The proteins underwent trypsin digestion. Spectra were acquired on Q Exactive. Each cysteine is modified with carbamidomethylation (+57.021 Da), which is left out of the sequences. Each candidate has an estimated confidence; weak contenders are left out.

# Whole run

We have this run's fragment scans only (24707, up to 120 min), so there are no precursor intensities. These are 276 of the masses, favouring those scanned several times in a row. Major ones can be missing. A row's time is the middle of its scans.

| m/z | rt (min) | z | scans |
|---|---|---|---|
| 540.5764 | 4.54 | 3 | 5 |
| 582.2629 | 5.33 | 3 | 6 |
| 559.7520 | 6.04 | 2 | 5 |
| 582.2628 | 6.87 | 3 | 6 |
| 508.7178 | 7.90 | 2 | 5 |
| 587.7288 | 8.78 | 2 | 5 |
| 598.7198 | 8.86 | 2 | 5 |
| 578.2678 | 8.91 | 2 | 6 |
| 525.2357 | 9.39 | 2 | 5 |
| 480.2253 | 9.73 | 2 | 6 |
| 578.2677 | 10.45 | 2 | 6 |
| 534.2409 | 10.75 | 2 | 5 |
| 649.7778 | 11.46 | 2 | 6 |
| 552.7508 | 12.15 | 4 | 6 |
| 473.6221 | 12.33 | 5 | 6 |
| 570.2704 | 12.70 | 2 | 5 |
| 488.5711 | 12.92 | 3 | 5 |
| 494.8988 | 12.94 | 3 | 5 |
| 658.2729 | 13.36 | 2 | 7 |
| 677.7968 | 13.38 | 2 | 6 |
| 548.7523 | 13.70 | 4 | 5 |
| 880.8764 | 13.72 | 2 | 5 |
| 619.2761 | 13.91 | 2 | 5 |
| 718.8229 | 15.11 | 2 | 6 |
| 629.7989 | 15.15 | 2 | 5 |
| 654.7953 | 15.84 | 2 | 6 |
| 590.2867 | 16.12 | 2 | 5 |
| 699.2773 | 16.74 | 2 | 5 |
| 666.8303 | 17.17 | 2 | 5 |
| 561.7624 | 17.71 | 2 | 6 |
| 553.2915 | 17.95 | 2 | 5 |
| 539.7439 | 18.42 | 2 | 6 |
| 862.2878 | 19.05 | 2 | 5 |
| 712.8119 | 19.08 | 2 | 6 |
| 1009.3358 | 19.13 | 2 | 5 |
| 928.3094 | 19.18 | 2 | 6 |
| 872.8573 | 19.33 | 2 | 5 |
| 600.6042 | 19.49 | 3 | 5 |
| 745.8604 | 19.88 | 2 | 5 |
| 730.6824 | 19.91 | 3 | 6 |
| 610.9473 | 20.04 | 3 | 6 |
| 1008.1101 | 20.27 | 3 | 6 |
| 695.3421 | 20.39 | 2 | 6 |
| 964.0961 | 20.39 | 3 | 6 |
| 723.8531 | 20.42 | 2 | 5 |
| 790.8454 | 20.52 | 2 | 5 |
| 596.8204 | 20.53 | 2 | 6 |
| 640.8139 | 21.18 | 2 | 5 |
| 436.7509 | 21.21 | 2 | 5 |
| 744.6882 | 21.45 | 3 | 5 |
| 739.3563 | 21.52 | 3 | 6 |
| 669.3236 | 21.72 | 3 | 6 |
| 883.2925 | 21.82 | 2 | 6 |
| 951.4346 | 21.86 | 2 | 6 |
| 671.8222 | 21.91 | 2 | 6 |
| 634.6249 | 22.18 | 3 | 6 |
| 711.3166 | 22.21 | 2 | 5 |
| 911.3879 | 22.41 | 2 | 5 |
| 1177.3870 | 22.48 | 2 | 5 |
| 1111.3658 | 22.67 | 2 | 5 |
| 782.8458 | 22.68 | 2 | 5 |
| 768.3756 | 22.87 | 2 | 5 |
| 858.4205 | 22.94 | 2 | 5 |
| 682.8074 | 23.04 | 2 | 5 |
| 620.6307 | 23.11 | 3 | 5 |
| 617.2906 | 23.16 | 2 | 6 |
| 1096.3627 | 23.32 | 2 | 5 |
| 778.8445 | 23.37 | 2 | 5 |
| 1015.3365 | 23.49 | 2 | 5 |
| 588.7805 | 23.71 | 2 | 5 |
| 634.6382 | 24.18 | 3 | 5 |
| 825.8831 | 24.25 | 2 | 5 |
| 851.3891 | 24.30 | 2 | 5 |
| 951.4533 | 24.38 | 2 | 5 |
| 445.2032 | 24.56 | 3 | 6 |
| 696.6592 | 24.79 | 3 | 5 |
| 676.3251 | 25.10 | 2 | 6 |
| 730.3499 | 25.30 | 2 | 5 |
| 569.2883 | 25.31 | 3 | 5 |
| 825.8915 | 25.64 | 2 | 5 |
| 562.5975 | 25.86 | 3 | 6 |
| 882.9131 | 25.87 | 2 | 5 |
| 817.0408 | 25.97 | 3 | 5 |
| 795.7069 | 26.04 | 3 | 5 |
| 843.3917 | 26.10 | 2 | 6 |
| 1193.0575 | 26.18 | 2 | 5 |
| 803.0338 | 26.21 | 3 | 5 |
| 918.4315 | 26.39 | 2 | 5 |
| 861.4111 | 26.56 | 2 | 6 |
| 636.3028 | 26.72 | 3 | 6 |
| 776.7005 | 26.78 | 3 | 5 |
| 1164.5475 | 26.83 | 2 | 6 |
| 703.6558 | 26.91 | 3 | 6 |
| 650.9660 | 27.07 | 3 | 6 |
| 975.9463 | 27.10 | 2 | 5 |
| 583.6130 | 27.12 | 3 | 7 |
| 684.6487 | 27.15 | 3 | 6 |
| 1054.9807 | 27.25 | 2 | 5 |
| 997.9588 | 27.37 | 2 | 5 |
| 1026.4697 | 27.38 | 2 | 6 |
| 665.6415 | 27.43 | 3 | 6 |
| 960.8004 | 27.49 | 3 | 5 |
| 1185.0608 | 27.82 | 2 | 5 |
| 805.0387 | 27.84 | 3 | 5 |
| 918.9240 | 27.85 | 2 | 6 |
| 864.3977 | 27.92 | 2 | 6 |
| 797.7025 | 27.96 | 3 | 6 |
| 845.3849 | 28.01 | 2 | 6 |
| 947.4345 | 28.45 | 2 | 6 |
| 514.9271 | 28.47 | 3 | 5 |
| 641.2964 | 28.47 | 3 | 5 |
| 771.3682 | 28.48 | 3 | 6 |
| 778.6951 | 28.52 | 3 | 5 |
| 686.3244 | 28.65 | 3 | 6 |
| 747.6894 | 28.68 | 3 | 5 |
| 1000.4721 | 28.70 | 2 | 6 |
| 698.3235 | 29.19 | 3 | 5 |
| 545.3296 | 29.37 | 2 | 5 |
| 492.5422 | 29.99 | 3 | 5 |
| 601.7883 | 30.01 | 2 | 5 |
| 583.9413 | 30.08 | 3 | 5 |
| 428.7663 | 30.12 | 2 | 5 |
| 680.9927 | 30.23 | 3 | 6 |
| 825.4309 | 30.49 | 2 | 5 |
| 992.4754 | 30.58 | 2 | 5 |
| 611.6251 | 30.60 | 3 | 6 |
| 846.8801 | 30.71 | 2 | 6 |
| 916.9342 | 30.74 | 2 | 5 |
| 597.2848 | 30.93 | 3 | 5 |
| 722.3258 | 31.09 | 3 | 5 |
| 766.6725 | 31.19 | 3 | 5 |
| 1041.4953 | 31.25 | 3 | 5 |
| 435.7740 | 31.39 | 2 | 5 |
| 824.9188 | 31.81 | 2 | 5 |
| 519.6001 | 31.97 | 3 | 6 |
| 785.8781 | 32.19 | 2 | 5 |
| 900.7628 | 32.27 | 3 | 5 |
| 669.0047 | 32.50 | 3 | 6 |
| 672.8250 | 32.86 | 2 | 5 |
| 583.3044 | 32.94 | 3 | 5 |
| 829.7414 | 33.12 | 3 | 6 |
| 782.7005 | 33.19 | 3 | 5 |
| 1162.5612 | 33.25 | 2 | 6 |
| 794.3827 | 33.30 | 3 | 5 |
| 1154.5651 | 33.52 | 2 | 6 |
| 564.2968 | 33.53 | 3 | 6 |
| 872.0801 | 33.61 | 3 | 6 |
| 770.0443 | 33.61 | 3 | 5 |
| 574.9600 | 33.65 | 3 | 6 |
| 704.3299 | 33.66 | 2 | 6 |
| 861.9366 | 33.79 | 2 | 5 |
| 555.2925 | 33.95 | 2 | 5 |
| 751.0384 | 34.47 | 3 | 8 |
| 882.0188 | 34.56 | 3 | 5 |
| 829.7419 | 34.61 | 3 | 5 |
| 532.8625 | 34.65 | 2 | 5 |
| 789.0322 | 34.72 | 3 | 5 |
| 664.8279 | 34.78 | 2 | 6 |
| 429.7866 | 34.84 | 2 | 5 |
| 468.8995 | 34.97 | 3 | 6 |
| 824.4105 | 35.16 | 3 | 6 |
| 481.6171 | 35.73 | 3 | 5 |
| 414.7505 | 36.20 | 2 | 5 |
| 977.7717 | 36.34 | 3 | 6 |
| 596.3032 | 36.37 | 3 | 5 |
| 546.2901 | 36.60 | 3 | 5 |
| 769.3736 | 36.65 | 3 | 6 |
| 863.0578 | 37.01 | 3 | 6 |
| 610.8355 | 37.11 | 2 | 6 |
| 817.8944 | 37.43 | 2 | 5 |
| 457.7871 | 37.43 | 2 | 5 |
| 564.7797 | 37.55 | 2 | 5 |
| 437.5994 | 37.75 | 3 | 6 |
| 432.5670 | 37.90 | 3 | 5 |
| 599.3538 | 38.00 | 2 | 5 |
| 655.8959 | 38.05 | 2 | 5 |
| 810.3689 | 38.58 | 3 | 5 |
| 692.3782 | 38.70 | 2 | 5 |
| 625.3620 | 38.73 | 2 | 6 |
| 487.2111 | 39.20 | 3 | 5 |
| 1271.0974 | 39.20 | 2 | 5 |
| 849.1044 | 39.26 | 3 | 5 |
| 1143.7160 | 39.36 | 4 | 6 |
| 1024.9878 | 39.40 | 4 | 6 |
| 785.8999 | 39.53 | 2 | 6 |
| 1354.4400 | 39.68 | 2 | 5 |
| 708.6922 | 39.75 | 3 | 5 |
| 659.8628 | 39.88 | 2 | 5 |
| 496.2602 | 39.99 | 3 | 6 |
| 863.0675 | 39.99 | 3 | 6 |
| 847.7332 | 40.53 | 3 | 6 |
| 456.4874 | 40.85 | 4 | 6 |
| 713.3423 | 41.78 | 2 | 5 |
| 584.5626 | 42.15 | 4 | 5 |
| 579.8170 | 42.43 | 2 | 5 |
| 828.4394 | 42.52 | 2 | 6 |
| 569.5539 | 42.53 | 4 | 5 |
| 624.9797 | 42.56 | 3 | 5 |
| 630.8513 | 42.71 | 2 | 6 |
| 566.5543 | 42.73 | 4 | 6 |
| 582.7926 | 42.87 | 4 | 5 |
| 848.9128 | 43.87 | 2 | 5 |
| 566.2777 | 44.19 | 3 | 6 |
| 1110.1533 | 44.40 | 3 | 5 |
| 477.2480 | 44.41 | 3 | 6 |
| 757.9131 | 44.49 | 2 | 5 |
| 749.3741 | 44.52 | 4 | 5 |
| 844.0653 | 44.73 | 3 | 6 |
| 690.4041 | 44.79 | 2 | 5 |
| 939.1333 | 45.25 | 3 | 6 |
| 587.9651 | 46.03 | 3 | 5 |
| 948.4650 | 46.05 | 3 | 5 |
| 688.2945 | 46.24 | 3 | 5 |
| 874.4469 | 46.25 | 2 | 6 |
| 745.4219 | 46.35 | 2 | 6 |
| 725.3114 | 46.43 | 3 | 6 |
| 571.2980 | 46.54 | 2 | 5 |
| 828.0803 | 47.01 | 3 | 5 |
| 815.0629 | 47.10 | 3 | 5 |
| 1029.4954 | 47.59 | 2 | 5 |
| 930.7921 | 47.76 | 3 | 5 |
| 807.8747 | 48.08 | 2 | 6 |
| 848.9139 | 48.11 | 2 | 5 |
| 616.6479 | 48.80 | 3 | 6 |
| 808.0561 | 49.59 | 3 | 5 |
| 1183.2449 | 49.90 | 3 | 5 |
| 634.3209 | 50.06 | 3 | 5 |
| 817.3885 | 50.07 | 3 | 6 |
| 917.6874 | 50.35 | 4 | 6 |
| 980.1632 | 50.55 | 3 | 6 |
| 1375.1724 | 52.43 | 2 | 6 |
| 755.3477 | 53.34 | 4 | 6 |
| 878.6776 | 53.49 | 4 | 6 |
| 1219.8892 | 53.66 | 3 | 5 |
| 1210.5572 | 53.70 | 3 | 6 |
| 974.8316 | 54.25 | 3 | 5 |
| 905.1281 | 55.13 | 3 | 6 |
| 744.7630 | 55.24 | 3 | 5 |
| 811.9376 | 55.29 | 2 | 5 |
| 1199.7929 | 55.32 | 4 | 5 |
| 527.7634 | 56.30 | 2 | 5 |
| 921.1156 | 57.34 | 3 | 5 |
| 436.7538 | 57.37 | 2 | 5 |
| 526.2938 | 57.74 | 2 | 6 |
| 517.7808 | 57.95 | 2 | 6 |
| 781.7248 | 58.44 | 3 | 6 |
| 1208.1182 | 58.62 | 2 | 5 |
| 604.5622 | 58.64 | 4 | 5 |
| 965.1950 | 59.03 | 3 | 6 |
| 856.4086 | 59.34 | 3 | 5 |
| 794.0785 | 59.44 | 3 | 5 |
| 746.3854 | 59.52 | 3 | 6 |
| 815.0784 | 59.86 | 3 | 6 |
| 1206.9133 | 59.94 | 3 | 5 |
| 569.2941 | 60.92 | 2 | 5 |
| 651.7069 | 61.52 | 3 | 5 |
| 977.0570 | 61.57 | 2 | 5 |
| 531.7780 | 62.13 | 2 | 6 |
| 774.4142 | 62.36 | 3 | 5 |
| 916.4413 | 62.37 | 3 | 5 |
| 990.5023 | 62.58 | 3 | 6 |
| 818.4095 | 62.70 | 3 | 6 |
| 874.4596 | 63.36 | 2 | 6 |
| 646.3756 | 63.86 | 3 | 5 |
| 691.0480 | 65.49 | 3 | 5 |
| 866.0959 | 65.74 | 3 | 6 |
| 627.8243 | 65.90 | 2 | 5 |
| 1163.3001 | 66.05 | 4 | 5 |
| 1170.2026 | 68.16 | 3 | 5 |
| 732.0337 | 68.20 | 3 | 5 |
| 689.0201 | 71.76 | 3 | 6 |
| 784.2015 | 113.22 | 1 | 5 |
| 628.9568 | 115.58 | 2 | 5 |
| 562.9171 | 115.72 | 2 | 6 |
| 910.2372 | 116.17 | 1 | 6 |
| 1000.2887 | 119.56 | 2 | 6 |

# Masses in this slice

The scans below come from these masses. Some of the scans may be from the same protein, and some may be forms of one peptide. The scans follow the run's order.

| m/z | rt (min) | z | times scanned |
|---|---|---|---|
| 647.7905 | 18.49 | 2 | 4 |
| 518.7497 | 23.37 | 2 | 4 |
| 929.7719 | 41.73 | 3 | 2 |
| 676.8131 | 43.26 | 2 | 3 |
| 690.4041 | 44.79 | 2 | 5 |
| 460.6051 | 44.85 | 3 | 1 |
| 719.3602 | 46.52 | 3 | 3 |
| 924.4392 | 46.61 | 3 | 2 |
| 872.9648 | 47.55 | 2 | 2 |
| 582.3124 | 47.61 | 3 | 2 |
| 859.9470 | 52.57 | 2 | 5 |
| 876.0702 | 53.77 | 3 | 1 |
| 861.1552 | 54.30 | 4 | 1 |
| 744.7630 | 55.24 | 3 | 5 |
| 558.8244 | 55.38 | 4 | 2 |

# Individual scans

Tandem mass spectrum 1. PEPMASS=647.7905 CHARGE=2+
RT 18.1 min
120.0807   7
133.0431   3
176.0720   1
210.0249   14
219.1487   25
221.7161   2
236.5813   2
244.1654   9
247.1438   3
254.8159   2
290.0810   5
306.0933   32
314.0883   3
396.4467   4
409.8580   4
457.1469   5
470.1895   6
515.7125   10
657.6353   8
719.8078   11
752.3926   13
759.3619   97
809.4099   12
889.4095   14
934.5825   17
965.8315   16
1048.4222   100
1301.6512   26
Matches:
1) FVCEGQSNEPK - 90%
Assignments: 244.1654 = y2, 759.3619 = y7, 1048.4222 = y9, 247.1438 = b2, 515.7125 = y9-H2O²⁺, 219.1487 = a2, 290.0810 = internal CE, 120.0807 = Imm-F, 133.0431 = Imm-C(cam)

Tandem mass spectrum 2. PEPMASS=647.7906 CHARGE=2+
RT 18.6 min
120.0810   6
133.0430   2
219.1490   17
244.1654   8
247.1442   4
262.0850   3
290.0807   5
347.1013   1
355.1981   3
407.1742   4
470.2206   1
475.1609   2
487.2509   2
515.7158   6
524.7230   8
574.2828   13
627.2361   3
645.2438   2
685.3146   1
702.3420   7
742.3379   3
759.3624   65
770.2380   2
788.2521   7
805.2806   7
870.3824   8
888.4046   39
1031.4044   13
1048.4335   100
Same precursor as scan 1. Recurring here: scan 1's b2, y2, y7 and y9.
Matches:
1) FVCEGQSNEPK - 99%
Assignments: 244.1654 = y2, 487.2509 = y4, 574.2828 = y5, 702.3420 = y6, 759.3624 = y7, 888.4046 = y8, 1048.4335 = y9, 524.7230 = y9²⁺, 247.1442 = b2, 407.1742 = b3, 355.1981 = y3-H2O, 470.2206 = y4-NH3, 685.3146 = y6-NH3, 742.3379 = y7-NH3, 1031.4044 = y9-NH3, 515.7158 = y9-H2O²⁺, 219.1490 = a2, 262.0850 = internal CE-CO, 290.0807 = internal CE, 347.1013 = internal CEG, 475.1609 = internal CEGQ, 120.0810 = Imm-F, 133.0430 = Imm-C(cam)

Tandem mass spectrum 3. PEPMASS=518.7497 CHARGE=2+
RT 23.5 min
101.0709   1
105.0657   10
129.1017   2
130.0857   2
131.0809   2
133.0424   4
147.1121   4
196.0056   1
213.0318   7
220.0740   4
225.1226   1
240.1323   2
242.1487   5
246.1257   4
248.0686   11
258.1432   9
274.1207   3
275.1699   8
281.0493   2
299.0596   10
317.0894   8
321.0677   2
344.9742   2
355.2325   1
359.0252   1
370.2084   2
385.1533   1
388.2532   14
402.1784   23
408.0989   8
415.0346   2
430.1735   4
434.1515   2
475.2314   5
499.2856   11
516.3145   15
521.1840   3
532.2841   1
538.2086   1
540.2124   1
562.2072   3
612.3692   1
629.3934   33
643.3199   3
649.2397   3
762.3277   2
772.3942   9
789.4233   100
Matches:
1) SCCLQIQK - 99%
Assignments: 147.1121 = y1, 275.1699 = y2, 388.2532 = y3, 516.3145 = y4, 629.3934 = y5, 789.4233 = y6, 475.2314 = y7²⁺, 248.0686 = b2, 408.0989 = b3, 521.1840 = b4, 649.2397 = b5, 762.3277 = b6, 129.1017 = y1-H2O, 130.0857 = y1-NH3, 258.1432 = y2-NH3, 499.2856 = y4-NH3, 612.3692 = y5-NH3, 772.3942 = y6-NH3, 220.0740 = a2, 242.1487 = internal LQ, 246.1257 = internal CL-CO, 274.1207 = internal CL, 321.0677 = internal CC, 355.2325 = internal LQI, 370.2084 = internal QIQ, 402.1784 = internal CLQ, 434.1515 = internal CCL, 562.2072 = internal CCLQ, 101.0709 = Imm-Q, 133.0424 = Imm-C(cam)

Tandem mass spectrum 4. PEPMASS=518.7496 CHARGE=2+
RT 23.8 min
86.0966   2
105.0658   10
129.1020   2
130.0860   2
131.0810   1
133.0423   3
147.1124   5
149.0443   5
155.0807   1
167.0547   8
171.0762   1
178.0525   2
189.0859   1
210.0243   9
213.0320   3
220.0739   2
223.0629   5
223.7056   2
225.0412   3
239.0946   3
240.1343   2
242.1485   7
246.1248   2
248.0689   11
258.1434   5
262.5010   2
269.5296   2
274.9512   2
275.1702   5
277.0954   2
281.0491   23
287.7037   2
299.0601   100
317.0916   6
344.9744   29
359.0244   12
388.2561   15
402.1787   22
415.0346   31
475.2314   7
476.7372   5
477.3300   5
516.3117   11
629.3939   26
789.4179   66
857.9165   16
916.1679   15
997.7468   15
The same precursor as scan 3 and at about the same time. Recurring here: that scan's b2, y1, y2, y3, y4, y5, y6 and y7²⁺.
Matches:
1) SCCLQIQK - 99%
Assignments: 147.1124 = y1, 275.1702 = y2, 388.2561 = y3, 516.3117 = y4, 629.3939 = y5, 789.4179 = y6, 475.2314 = y7²⁺, 248.0689 = b2, 129.1020 = y1-H2O, 130.0860 = y1-NH3, 258.1434 = y2-NH3, 220.0739 = a2, 402.1787 = internal CLQ, 86.0966 = Imm-L/I, 133.0423 = Imm-C(cam)

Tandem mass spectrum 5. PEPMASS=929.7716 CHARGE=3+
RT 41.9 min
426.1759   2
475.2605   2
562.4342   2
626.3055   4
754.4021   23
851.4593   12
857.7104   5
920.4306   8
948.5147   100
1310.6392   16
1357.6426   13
Matches:
1) CNVM[+15.9949]ELSSCVPAISSSTPPPPSPTQK - 60%
Assignments: 754.4021 = y7, 851.4593 = y8, 948.5147 = y9, 1310.6392 = y13

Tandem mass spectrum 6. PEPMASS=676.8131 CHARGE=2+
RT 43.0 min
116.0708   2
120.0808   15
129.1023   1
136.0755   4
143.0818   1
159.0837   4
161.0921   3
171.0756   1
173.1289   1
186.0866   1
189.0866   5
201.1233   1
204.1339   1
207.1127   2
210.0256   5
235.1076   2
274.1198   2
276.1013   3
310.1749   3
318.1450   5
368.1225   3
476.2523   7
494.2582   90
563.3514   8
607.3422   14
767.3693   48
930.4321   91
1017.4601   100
Matches:
1) STFSYCLPSYK - 99%
Assignments: 310.1749 = y2, 494.2582 = y4, 607.3422 = y5, 767.3693 = y6, 930.4321 = y7, 1017.4601 = y8, 189.0866 = b2, 129.1023 = y1-H2O, 476.2523 = y4-H2O, 171.0756 = b2-H2O, 318.1450 = b3-H2O, 161.0921 = a2, 207.1127 = internal FS-CO, 235.1076 = internal FS, 274.1198 = internal CL, 120.0808 = Imm-F, 136.0755 = Imm-Y

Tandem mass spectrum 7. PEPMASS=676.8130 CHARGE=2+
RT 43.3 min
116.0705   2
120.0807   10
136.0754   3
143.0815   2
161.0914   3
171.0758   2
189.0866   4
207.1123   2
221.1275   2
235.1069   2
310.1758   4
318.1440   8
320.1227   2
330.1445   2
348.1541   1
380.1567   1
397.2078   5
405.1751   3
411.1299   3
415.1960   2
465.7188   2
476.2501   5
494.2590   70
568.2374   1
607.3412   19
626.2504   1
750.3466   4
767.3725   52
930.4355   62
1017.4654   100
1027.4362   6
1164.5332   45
Same precursor as scan 6 and at about the same time. Shared peaks include scan 6's b2, y2, y4, y5, y6, y7 and y8.
Matches:
1) STFSYCLPSYK - 99%
Assignments: 310.1758 = y2, 397.2078 = y3, 494.2590 = y4, 607.3412 = y5, 767.3725 = y6, 930.4355 = y7, 465.7188 = y7²⁺, 1017.4654 = y8, 1164.5332 = y9, 189.0866 = b2, 476.2501 = y4-H2O, 750.3466 = y6-NH3, 171.0758 = b2-H2O, 318.1440 = b3-H2O, 405.1751 = b4-H2O, 568.2374 = b5-H2O, 161.0914 = a2, 207.1123 = internal FS-CO, 235.1069 = internal FS, 330.1445 = internal PSY-H2O, 348.1541 = internal PSY, 411.1299 = internal SYC, 120.0807 = Imm-F, 136.0754 = Imm-Y

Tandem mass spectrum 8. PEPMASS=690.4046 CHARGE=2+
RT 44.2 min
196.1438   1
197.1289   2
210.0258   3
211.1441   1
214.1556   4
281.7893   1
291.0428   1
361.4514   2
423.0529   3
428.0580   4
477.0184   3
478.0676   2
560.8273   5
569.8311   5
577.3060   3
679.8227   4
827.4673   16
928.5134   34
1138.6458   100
Matches:
1) QIPLTGPQSIIGR - 90%
Assignments: 827.4673 = y8, 928.5134 = y9, 1138.6458 = y11, 569.8311 = y11²⁺, 560.8273 = y11-H2O²⁺, 214.1556 = a2, 211.1441 = internal IP

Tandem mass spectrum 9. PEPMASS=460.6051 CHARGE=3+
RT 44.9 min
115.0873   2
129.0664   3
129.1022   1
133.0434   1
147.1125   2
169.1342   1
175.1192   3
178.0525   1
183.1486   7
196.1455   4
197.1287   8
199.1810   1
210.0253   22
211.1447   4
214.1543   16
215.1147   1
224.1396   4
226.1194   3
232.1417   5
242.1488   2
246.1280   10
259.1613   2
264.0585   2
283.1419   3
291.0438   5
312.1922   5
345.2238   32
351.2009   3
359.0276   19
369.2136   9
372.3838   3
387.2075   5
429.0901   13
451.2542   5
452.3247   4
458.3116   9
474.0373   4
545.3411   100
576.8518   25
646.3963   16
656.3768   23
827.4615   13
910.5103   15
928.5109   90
Matches:
1) QIPLTGPQSIIGR - 99%
Assignments: 175.1192 = y1, 232.1417 = y2, 345.2238 = y3, 458.3116 = y4, 545.3411 = y5, 827.4615 = y8, 928.5109 = y9, 242.1488 = b2, 215.1147 = y2-NH3, 656.3768 = y6-NH3, 910.5103 = y9-H2O, 224.1396 = b2-H2O, 214.1543 = a2, 183.1486 = internal IP-CO, 211.1447 = internal IP, 226.1194 = internal PQ, 283.1419 = internal GPQ, 312.1922 = internal PLT, 369.2136 = internal PLTG

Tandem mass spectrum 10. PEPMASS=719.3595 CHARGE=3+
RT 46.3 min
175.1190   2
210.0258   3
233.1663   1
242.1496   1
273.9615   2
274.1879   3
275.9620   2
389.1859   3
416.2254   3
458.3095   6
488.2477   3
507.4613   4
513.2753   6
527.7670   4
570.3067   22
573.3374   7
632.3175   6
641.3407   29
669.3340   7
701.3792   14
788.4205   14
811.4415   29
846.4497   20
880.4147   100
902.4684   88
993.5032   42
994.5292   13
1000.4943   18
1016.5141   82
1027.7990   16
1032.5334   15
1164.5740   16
Matches:
1) GLLHSDQELFNGGSQDALVR - 90%
Assignments: 175.1190 = y1, 274.1879 = y2, 458.3095 = y4, 573.3374 = y5, 788.4205 = y7, 902.4684 = y9, 1016.5141 = y10, 880.4147 = b8, 993.5032 = b9, 488.2477 = b9-H2O²⁺

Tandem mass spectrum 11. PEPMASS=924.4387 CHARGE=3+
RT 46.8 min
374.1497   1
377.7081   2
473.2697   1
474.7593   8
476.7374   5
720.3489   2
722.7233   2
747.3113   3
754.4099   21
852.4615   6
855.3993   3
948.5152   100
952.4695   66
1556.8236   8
Matches:
1) CNVMELSSCVPAISSSTPPPPSPTQK - 60%
Assignments: 473.2697 = y4, 754.4099 = y7, 377.7081 = y7²⁺, 948.5152 = y9, 474.7593 = y9²⁺, 374.1497 = b3, 747.3113 = b6

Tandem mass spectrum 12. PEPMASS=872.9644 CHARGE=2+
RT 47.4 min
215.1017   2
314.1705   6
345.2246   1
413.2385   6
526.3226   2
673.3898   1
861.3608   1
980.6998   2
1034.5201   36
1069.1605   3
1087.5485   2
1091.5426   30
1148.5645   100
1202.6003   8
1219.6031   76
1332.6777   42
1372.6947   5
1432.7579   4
Matches:
1) DVVVLAGGPSYNVELGR - 99%
Assignments: 345.2246 = y3, 1034.5201 = y9, 1091.5426 = y10, 1148.5645 = y11, 1219.6031 = y12, 1332.6777 = y13, 215.1017 = b2, 314.1705 = b3, 413.2385 = b4, 526.3226 = b5

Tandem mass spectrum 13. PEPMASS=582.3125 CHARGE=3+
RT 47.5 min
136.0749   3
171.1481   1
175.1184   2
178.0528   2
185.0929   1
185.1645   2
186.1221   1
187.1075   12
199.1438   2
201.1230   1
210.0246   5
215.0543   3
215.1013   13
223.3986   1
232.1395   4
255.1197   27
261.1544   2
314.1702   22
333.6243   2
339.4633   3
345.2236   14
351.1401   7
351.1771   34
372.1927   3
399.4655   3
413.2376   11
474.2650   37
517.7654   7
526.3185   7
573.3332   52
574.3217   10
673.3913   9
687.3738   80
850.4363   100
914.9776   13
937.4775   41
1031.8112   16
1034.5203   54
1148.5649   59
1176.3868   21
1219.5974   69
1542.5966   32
Same neutral mass as scan 12, in a different charge state and at about the same time. The peaks in common include that scan's b2, b3, b4, b5, y3, y9, y11 and y12.
Matches:
1) DVVVLAGGPSYNVELGR - 99%
Assignments: 175.1184 = y1, 232.1395 = y2, 345.2236 = y3, 474.2650 = y4, 573.3332 = y5, 687.3738 = y6, 850.4363 = y7, 937.4775 = y8, 1034.5203 = y9, 517.7654 = y9²⁺, 1148.5649 = y11, 1219.5974 = y12, 215.1013 = b2, 314.1702 = b3, 413.2376 = b4, 526.3185 = b5, 187.1075 = a2, 171.1481 = internal VV-CO, 185.0929 = internal PS, 199.1438 = internal VV, 136.0749 = Imm-Y

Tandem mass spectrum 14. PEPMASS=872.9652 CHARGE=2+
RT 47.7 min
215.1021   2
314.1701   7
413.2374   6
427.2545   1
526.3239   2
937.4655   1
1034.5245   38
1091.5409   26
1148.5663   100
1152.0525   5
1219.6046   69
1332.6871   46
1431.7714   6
Same neutral mass as scan 13, in a different charge state and at about the same time. Recurring here: scan 13's b2, b3, b4, b5, y8, y9, y11 and y12.
Matches:
1) DVVVLAGGPSYNVELGR - 99%
Assignments: 937.4655 = y8, 1034.5245 = y9, 1091.5409 = y10, 1148.5663 = y11, 1219.6046 = y12, 1332.6871 = y13, 215.1021 = b2, 314.1701 = b3, 413.2374 = b4, 526.3239 = b5

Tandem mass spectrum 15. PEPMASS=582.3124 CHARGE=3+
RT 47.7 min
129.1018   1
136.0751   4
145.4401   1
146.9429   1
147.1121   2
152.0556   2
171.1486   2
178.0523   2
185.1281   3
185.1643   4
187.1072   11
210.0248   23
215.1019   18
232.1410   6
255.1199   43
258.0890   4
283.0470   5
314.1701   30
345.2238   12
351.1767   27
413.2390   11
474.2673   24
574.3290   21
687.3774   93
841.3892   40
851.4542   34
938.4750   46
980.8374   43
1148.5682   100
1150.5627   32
Same precursor as scan 13 and at about the same time. Recurring here: scan 13's b2, b3, b4, y2, y3, y4, y6 and y11.
Matches:
1) DVVVLAGGPSYNVELGR - 99%
Assignments: 232.1410 = y2, 345.2238 = y3, 474.2673 = y4, 687.3774 = y6, 1148.5682 = y11, 215.1019 = b2, 314.1701 = b3, 413.2390 = b4, 187.1072 = a2, 185.1281 = internal LA, 136.0751 = Imm-Y

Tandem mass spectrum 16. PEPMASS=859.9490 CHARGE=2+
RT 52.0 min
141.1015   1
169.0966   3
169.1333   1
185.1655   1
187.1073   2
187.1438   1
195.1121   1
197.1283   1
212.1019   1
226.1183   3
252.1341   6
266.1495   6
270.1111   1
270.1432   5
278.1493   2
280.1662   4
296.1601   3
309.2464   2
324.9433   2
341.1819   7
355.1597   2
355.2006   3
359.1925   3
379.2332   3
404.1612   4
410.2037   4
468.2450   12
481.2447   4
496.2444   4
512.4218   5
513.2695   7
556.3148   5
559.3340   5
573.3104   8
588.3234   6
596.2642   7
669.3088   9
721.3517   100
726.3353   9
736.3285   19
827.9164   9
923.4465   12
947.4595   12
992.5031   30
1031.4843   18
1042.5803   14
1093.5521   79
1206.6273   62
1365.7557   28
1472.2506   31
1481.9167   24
Matches:
1) LGDNLLTGTIPNTFDK - 90%
Assignments: 721.3517 = y6, 468.2450 = y8²⁺, 992.5031 = y9, 1093.5521 = y10, 1206.6273 = y11, 513.2695 = b5, 496.2444 = b5-NH3, 212.1019 = internal PN

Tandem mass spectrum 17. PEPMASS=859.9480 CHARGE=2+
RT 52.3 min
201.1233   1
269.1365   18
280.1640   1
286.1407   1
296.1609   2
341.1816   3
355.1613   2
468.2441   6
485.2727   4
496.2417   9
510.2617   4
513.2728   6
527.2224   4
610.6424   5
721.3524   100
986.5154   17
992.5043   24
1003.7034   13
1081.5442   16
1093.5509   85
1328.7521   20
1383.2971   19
Same precursor as scan 16 and at about the same time. The peaks in common include that scan's b5, y6, y8²⁺, y9 and y10.
Matches:
1) LGDNLLTGTIPNTFDK - 90%
Assignments: 510.2617 = y4, 721.3524 = y6, 468.2441 = y8²⁺, 992.5043 = y9, 1093.5509 = y10, 286.1407 = b3, 513.2728 = b5, 496.2417 = b5-NH3, 485.2727 = a5

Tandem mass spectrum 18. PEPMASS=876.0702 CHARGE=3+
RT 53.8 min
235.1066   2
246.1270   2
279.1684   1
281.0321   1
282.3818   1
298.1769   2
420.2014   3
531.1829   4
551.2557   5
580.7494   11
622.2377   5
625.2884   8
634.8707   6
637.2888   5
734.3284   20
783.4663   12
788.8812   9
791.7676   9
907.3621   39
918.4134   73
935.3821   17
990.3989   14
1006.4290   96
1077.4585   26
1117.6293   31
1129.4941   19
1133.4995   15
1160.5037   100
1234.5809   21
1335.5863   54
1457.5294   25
Matches:
1) APGTCDFTGVATITTTNPSHGTCLF - 90%
Assignments: 279.1684 = y2, 734.3284 = y6, 918.4134 = y8, 1133.4995 = y10, 1335.5863 = y12, 907.3621 = b9, 1006.4290 = b10, 1077.4585 = b11, 1160.5037 = b12-H2O, 531.1829 = internal PGTCD

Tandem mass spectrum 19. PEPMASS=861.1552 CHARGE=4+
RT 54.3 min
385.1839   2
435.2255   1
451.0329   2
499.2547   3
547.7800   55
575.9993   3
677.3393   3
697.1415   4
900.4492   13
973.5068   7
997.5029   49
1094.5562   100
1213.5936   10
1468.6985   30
Matches:
1) ETSCPASGDFVISHSQELPGFTPPGSYTLTMK - 60%
Assignments: 900.4492 = y8, 997.5029 = y9, 499.2547 = y9²⁺, 1094.5562 = y10, 547.7800 = y10²⁺

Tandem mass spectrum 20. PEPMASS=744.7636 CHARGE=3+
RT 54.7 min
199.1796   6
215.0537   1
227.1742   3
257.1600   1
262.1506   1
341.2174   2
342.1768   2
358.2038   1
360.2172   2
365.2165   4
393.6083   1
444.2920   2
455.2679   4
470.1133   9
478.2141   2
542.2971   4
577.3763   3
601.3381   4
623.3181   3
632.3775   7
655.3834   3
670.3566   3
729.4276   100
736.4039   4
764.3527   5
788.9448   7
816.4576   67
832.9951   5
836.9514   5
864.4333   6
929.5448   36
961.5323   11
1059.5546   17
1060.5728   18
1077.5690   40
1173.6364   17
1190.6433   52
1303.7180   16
Matches:
1) ILNINPHTSSLIISPPFIQK - 90%
Assignments: 632.3775 = y5, 729.4276 = y6, 365.2165 = y6²⁺, 816.4576 = y7, 929.5448 = y8, 227.1742 = b2, 341.2174 = b3, 1077.5690 = b10, 1190.6433 = b11, 1303.7180 = b12, 257.1600 = y2-H2O, 1059.5546 = b10-H2O, 1173.6364 = b11-NH3, 199.1796 = a2, 342.1768 = internal NIN

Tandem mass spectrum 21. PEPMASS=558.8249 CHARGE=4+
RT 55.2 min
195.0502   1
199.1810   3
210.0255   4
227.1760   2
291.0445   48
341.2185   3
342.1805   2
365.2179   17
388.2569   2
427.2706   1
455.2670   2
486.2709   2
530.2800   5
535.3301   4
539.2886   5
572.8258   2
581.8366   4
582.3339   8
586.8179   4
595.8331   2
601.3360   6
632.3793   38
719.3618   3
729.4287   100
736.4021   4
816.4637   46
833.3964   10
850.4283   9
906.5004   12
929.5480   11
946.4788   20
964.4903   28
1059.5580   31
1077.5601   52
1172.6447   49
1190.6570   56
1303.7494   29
The same neutral mass as scan 20, in a different charge state. Shared peaks include that scan's b3, b10, b11, y5, y6, y6²⁺, y7 and y8.
Matches:
1) ILNINPHTSSLIISPPFIQK - 99%
Assignments: 388.2569 = y3, 535.3301 = y4, 632.3793 = y5, 729.4287 = y6, 365.2179 = y6²⁺, 816.4637 = y7, 929.5480 = y8, 227.1760 = b2, 341.2185 = b3, 1077.5601 = b10, 539.2886 = b10²⁺, 1190.6570 = b11, 595.8331 = b11²⁺, 1303.7494 = b12, 1059.5580 = b10-H2O, 530.2800 = b10-H2O²⁺, 1172.6447 = b11-H2O, 199.1810 = a2, 342.1805 = internal NIN, 455.2670 = internal PPFI, 486.2709 = internal PFIQ

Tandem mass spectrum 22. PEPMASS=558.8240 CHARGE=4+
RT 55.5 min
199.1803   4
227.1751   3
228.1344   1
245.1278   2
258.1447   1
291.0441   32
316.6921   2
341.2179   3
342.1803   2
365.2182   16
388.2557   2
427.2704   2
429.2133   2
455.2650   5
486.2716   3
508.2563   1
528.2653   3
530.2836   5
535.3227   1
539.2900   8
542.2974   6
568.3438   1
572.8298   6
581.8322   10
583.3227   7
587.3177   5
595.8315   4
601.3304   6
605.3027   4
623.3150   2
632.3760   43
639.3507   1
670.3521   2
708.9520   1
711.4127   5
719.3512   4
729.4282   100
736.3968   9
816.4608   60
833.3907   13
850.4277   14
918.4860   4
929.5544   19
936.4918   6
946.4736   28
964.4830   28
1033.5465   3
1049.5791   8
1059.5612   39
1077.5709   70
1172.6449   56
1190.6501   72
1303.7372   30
The same neutral mass as scan 20, at another charge. The peaks in common include that scan's b3, b10, b11, b12, y5, y6, y6²⁺ and y7.
Matches:
1) ILNINPHTSSLIISPPFIQK - 99%
Assignments: 388.2557 = y3, 535.3227 = y4, 632.3760 = y5, 316.6921 = y5²⁺, 729.4282 = y6, 365.2182 = y6²⁺, 816.4608 = y7, 227.1751 = b2, 341.2179 = b3, 568.3438 = b5, 1077.5709 = b10, 539.2900 = b10²⁺, 1190.6501 = b11, 595.8315 = b11²⁺, 1303.7372 = b12, 258.1447 = y2-NH3, 1059.5612 = b10-H2O, 530.2836 = b10-H2O²⁺, 1172.6449 = b11-H2O, 587.3177 = b11-NH3²⁺, 199.1803 = a2, 1049.5791 = a10, 228.1344 = internal LN, 245.1278 = internal PF, 342.1803 = internal PPF, 429.2133 = internal SPPF, 455.2650 = internal PPFI, 486.2716 = internal PFIQ, 583.3227 = internal PPFIQ, 623.3150 = internal PHTSSL

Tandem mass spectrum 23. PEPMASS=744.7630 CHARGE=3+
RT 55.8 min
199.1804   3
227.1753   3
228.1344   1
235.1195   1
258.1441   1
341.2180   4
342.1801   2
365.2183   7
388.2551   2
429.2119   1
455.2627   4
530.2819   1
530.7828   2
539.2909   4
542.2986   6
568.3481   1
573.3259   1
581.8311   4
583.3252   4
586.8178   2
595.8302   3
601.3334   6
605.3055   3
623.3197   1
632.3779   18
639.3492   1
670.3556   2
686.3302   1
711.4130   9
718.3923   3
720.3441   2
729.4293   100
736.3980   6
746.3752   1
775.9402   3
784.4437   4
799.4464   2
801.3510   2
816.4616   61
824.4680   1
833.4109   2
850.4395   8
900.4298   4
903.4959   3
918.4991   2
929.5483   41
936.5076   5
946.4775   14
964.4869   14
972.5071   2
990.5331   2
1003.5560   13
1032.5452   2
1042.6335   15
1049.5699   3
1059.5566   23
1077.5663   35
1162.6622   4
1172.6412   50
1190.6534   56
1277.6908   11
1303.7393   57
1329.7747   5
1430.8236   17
The same neutral mass as scan 22, at another charge and at about the same time. Recurring here: scan 22's b11, b11²⁺, b12, y3, y5, y6, y6²⁺ and y7.
Matches:
1) ILNINPHTSSLIISPPFIQK - 99%
Assignments: 388.2551 = y3, 632.3779 = y5, 729.4293 = y6, 365.2183 = y6²⁺, 816.4616 = y7, 929.5483 = y8, 1042.6335 = y9, 1329.7747 = y12, 1430.8236 = y13, 784.4437 = y14²⁺, 1003.5560 = y18²⁺, 227.1753 = b2, 341.2180 = b3, 568.3481 = b5, 903.4959 = b8, 990.5331 = b9, 1077.5663 = b10, 539.2909 = b10²⁺, 1190.6534 = b11, 595.8302 = b11²⁺, 1303.7393 = b12, 258.1441 = y2-NH3, 775.9402 = y14-NH3²⁺, 824.4680 = y15-NH3²⁺, 1059.5566 = b10-H2O, 530.2819 = b10-H2O²⁺, 1172.6412 = b11-H2O, 586.8178 = b11-H2O²⁺, 199.1804 = a2, 1049.5699 = a10, 1162.6622 = a11, 228.1344 = internal LN, 235.1195 = internal PH, 342.1801 = internal NIN, 429.2119 = internal SPPF, 455.2627 = internal LNIN, 583.3252 = internal PPFIQ

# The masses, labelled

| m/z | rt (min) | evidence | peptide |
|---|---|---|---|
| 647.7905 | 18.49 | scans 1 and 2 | FVCEGQSNEPK |
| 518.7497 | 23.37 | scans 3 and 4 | SCCLQIQK |
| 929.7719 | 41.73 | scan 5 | CNVM[+15.9949]ELSSCVPAISSSTPPPPSPTQK (uncertain) |
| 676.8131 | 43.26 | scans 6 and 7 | STFSYCLPSYK |
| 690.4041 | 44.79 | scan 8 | QIPLTGPQSIIGR |
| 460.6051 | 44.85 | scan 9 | QIPLTGPQSIIGR |
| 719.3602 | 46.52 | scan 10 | GLLHSDQELFNGGSQDALVR |
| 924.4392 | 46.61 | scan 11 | CNVMELSSCVPAISSSTPPPPSPTQK (uncertain) |
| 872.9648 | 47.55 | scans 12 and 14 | DVVVLAGGPSYNVELGR |
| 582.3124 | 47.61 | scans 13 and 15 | DVVVLAGGPSYNVELGR |
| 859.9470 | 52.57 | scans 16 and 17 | LGDNLLTGTIPNTFDK |
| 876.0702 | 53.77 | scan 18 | APGTCDFTGVATITTTNPSHGTCLF |
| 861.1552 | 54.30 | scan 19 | ETSCPASGDFVISHSQELPGFTPPGSYTLTMK (uncertain) |
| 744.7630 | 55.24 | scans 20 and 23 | ILNINPHTSSLIISPPFIQK |
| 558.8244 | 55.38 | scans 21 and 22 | ILNINPHTSSLIISPPFIQK |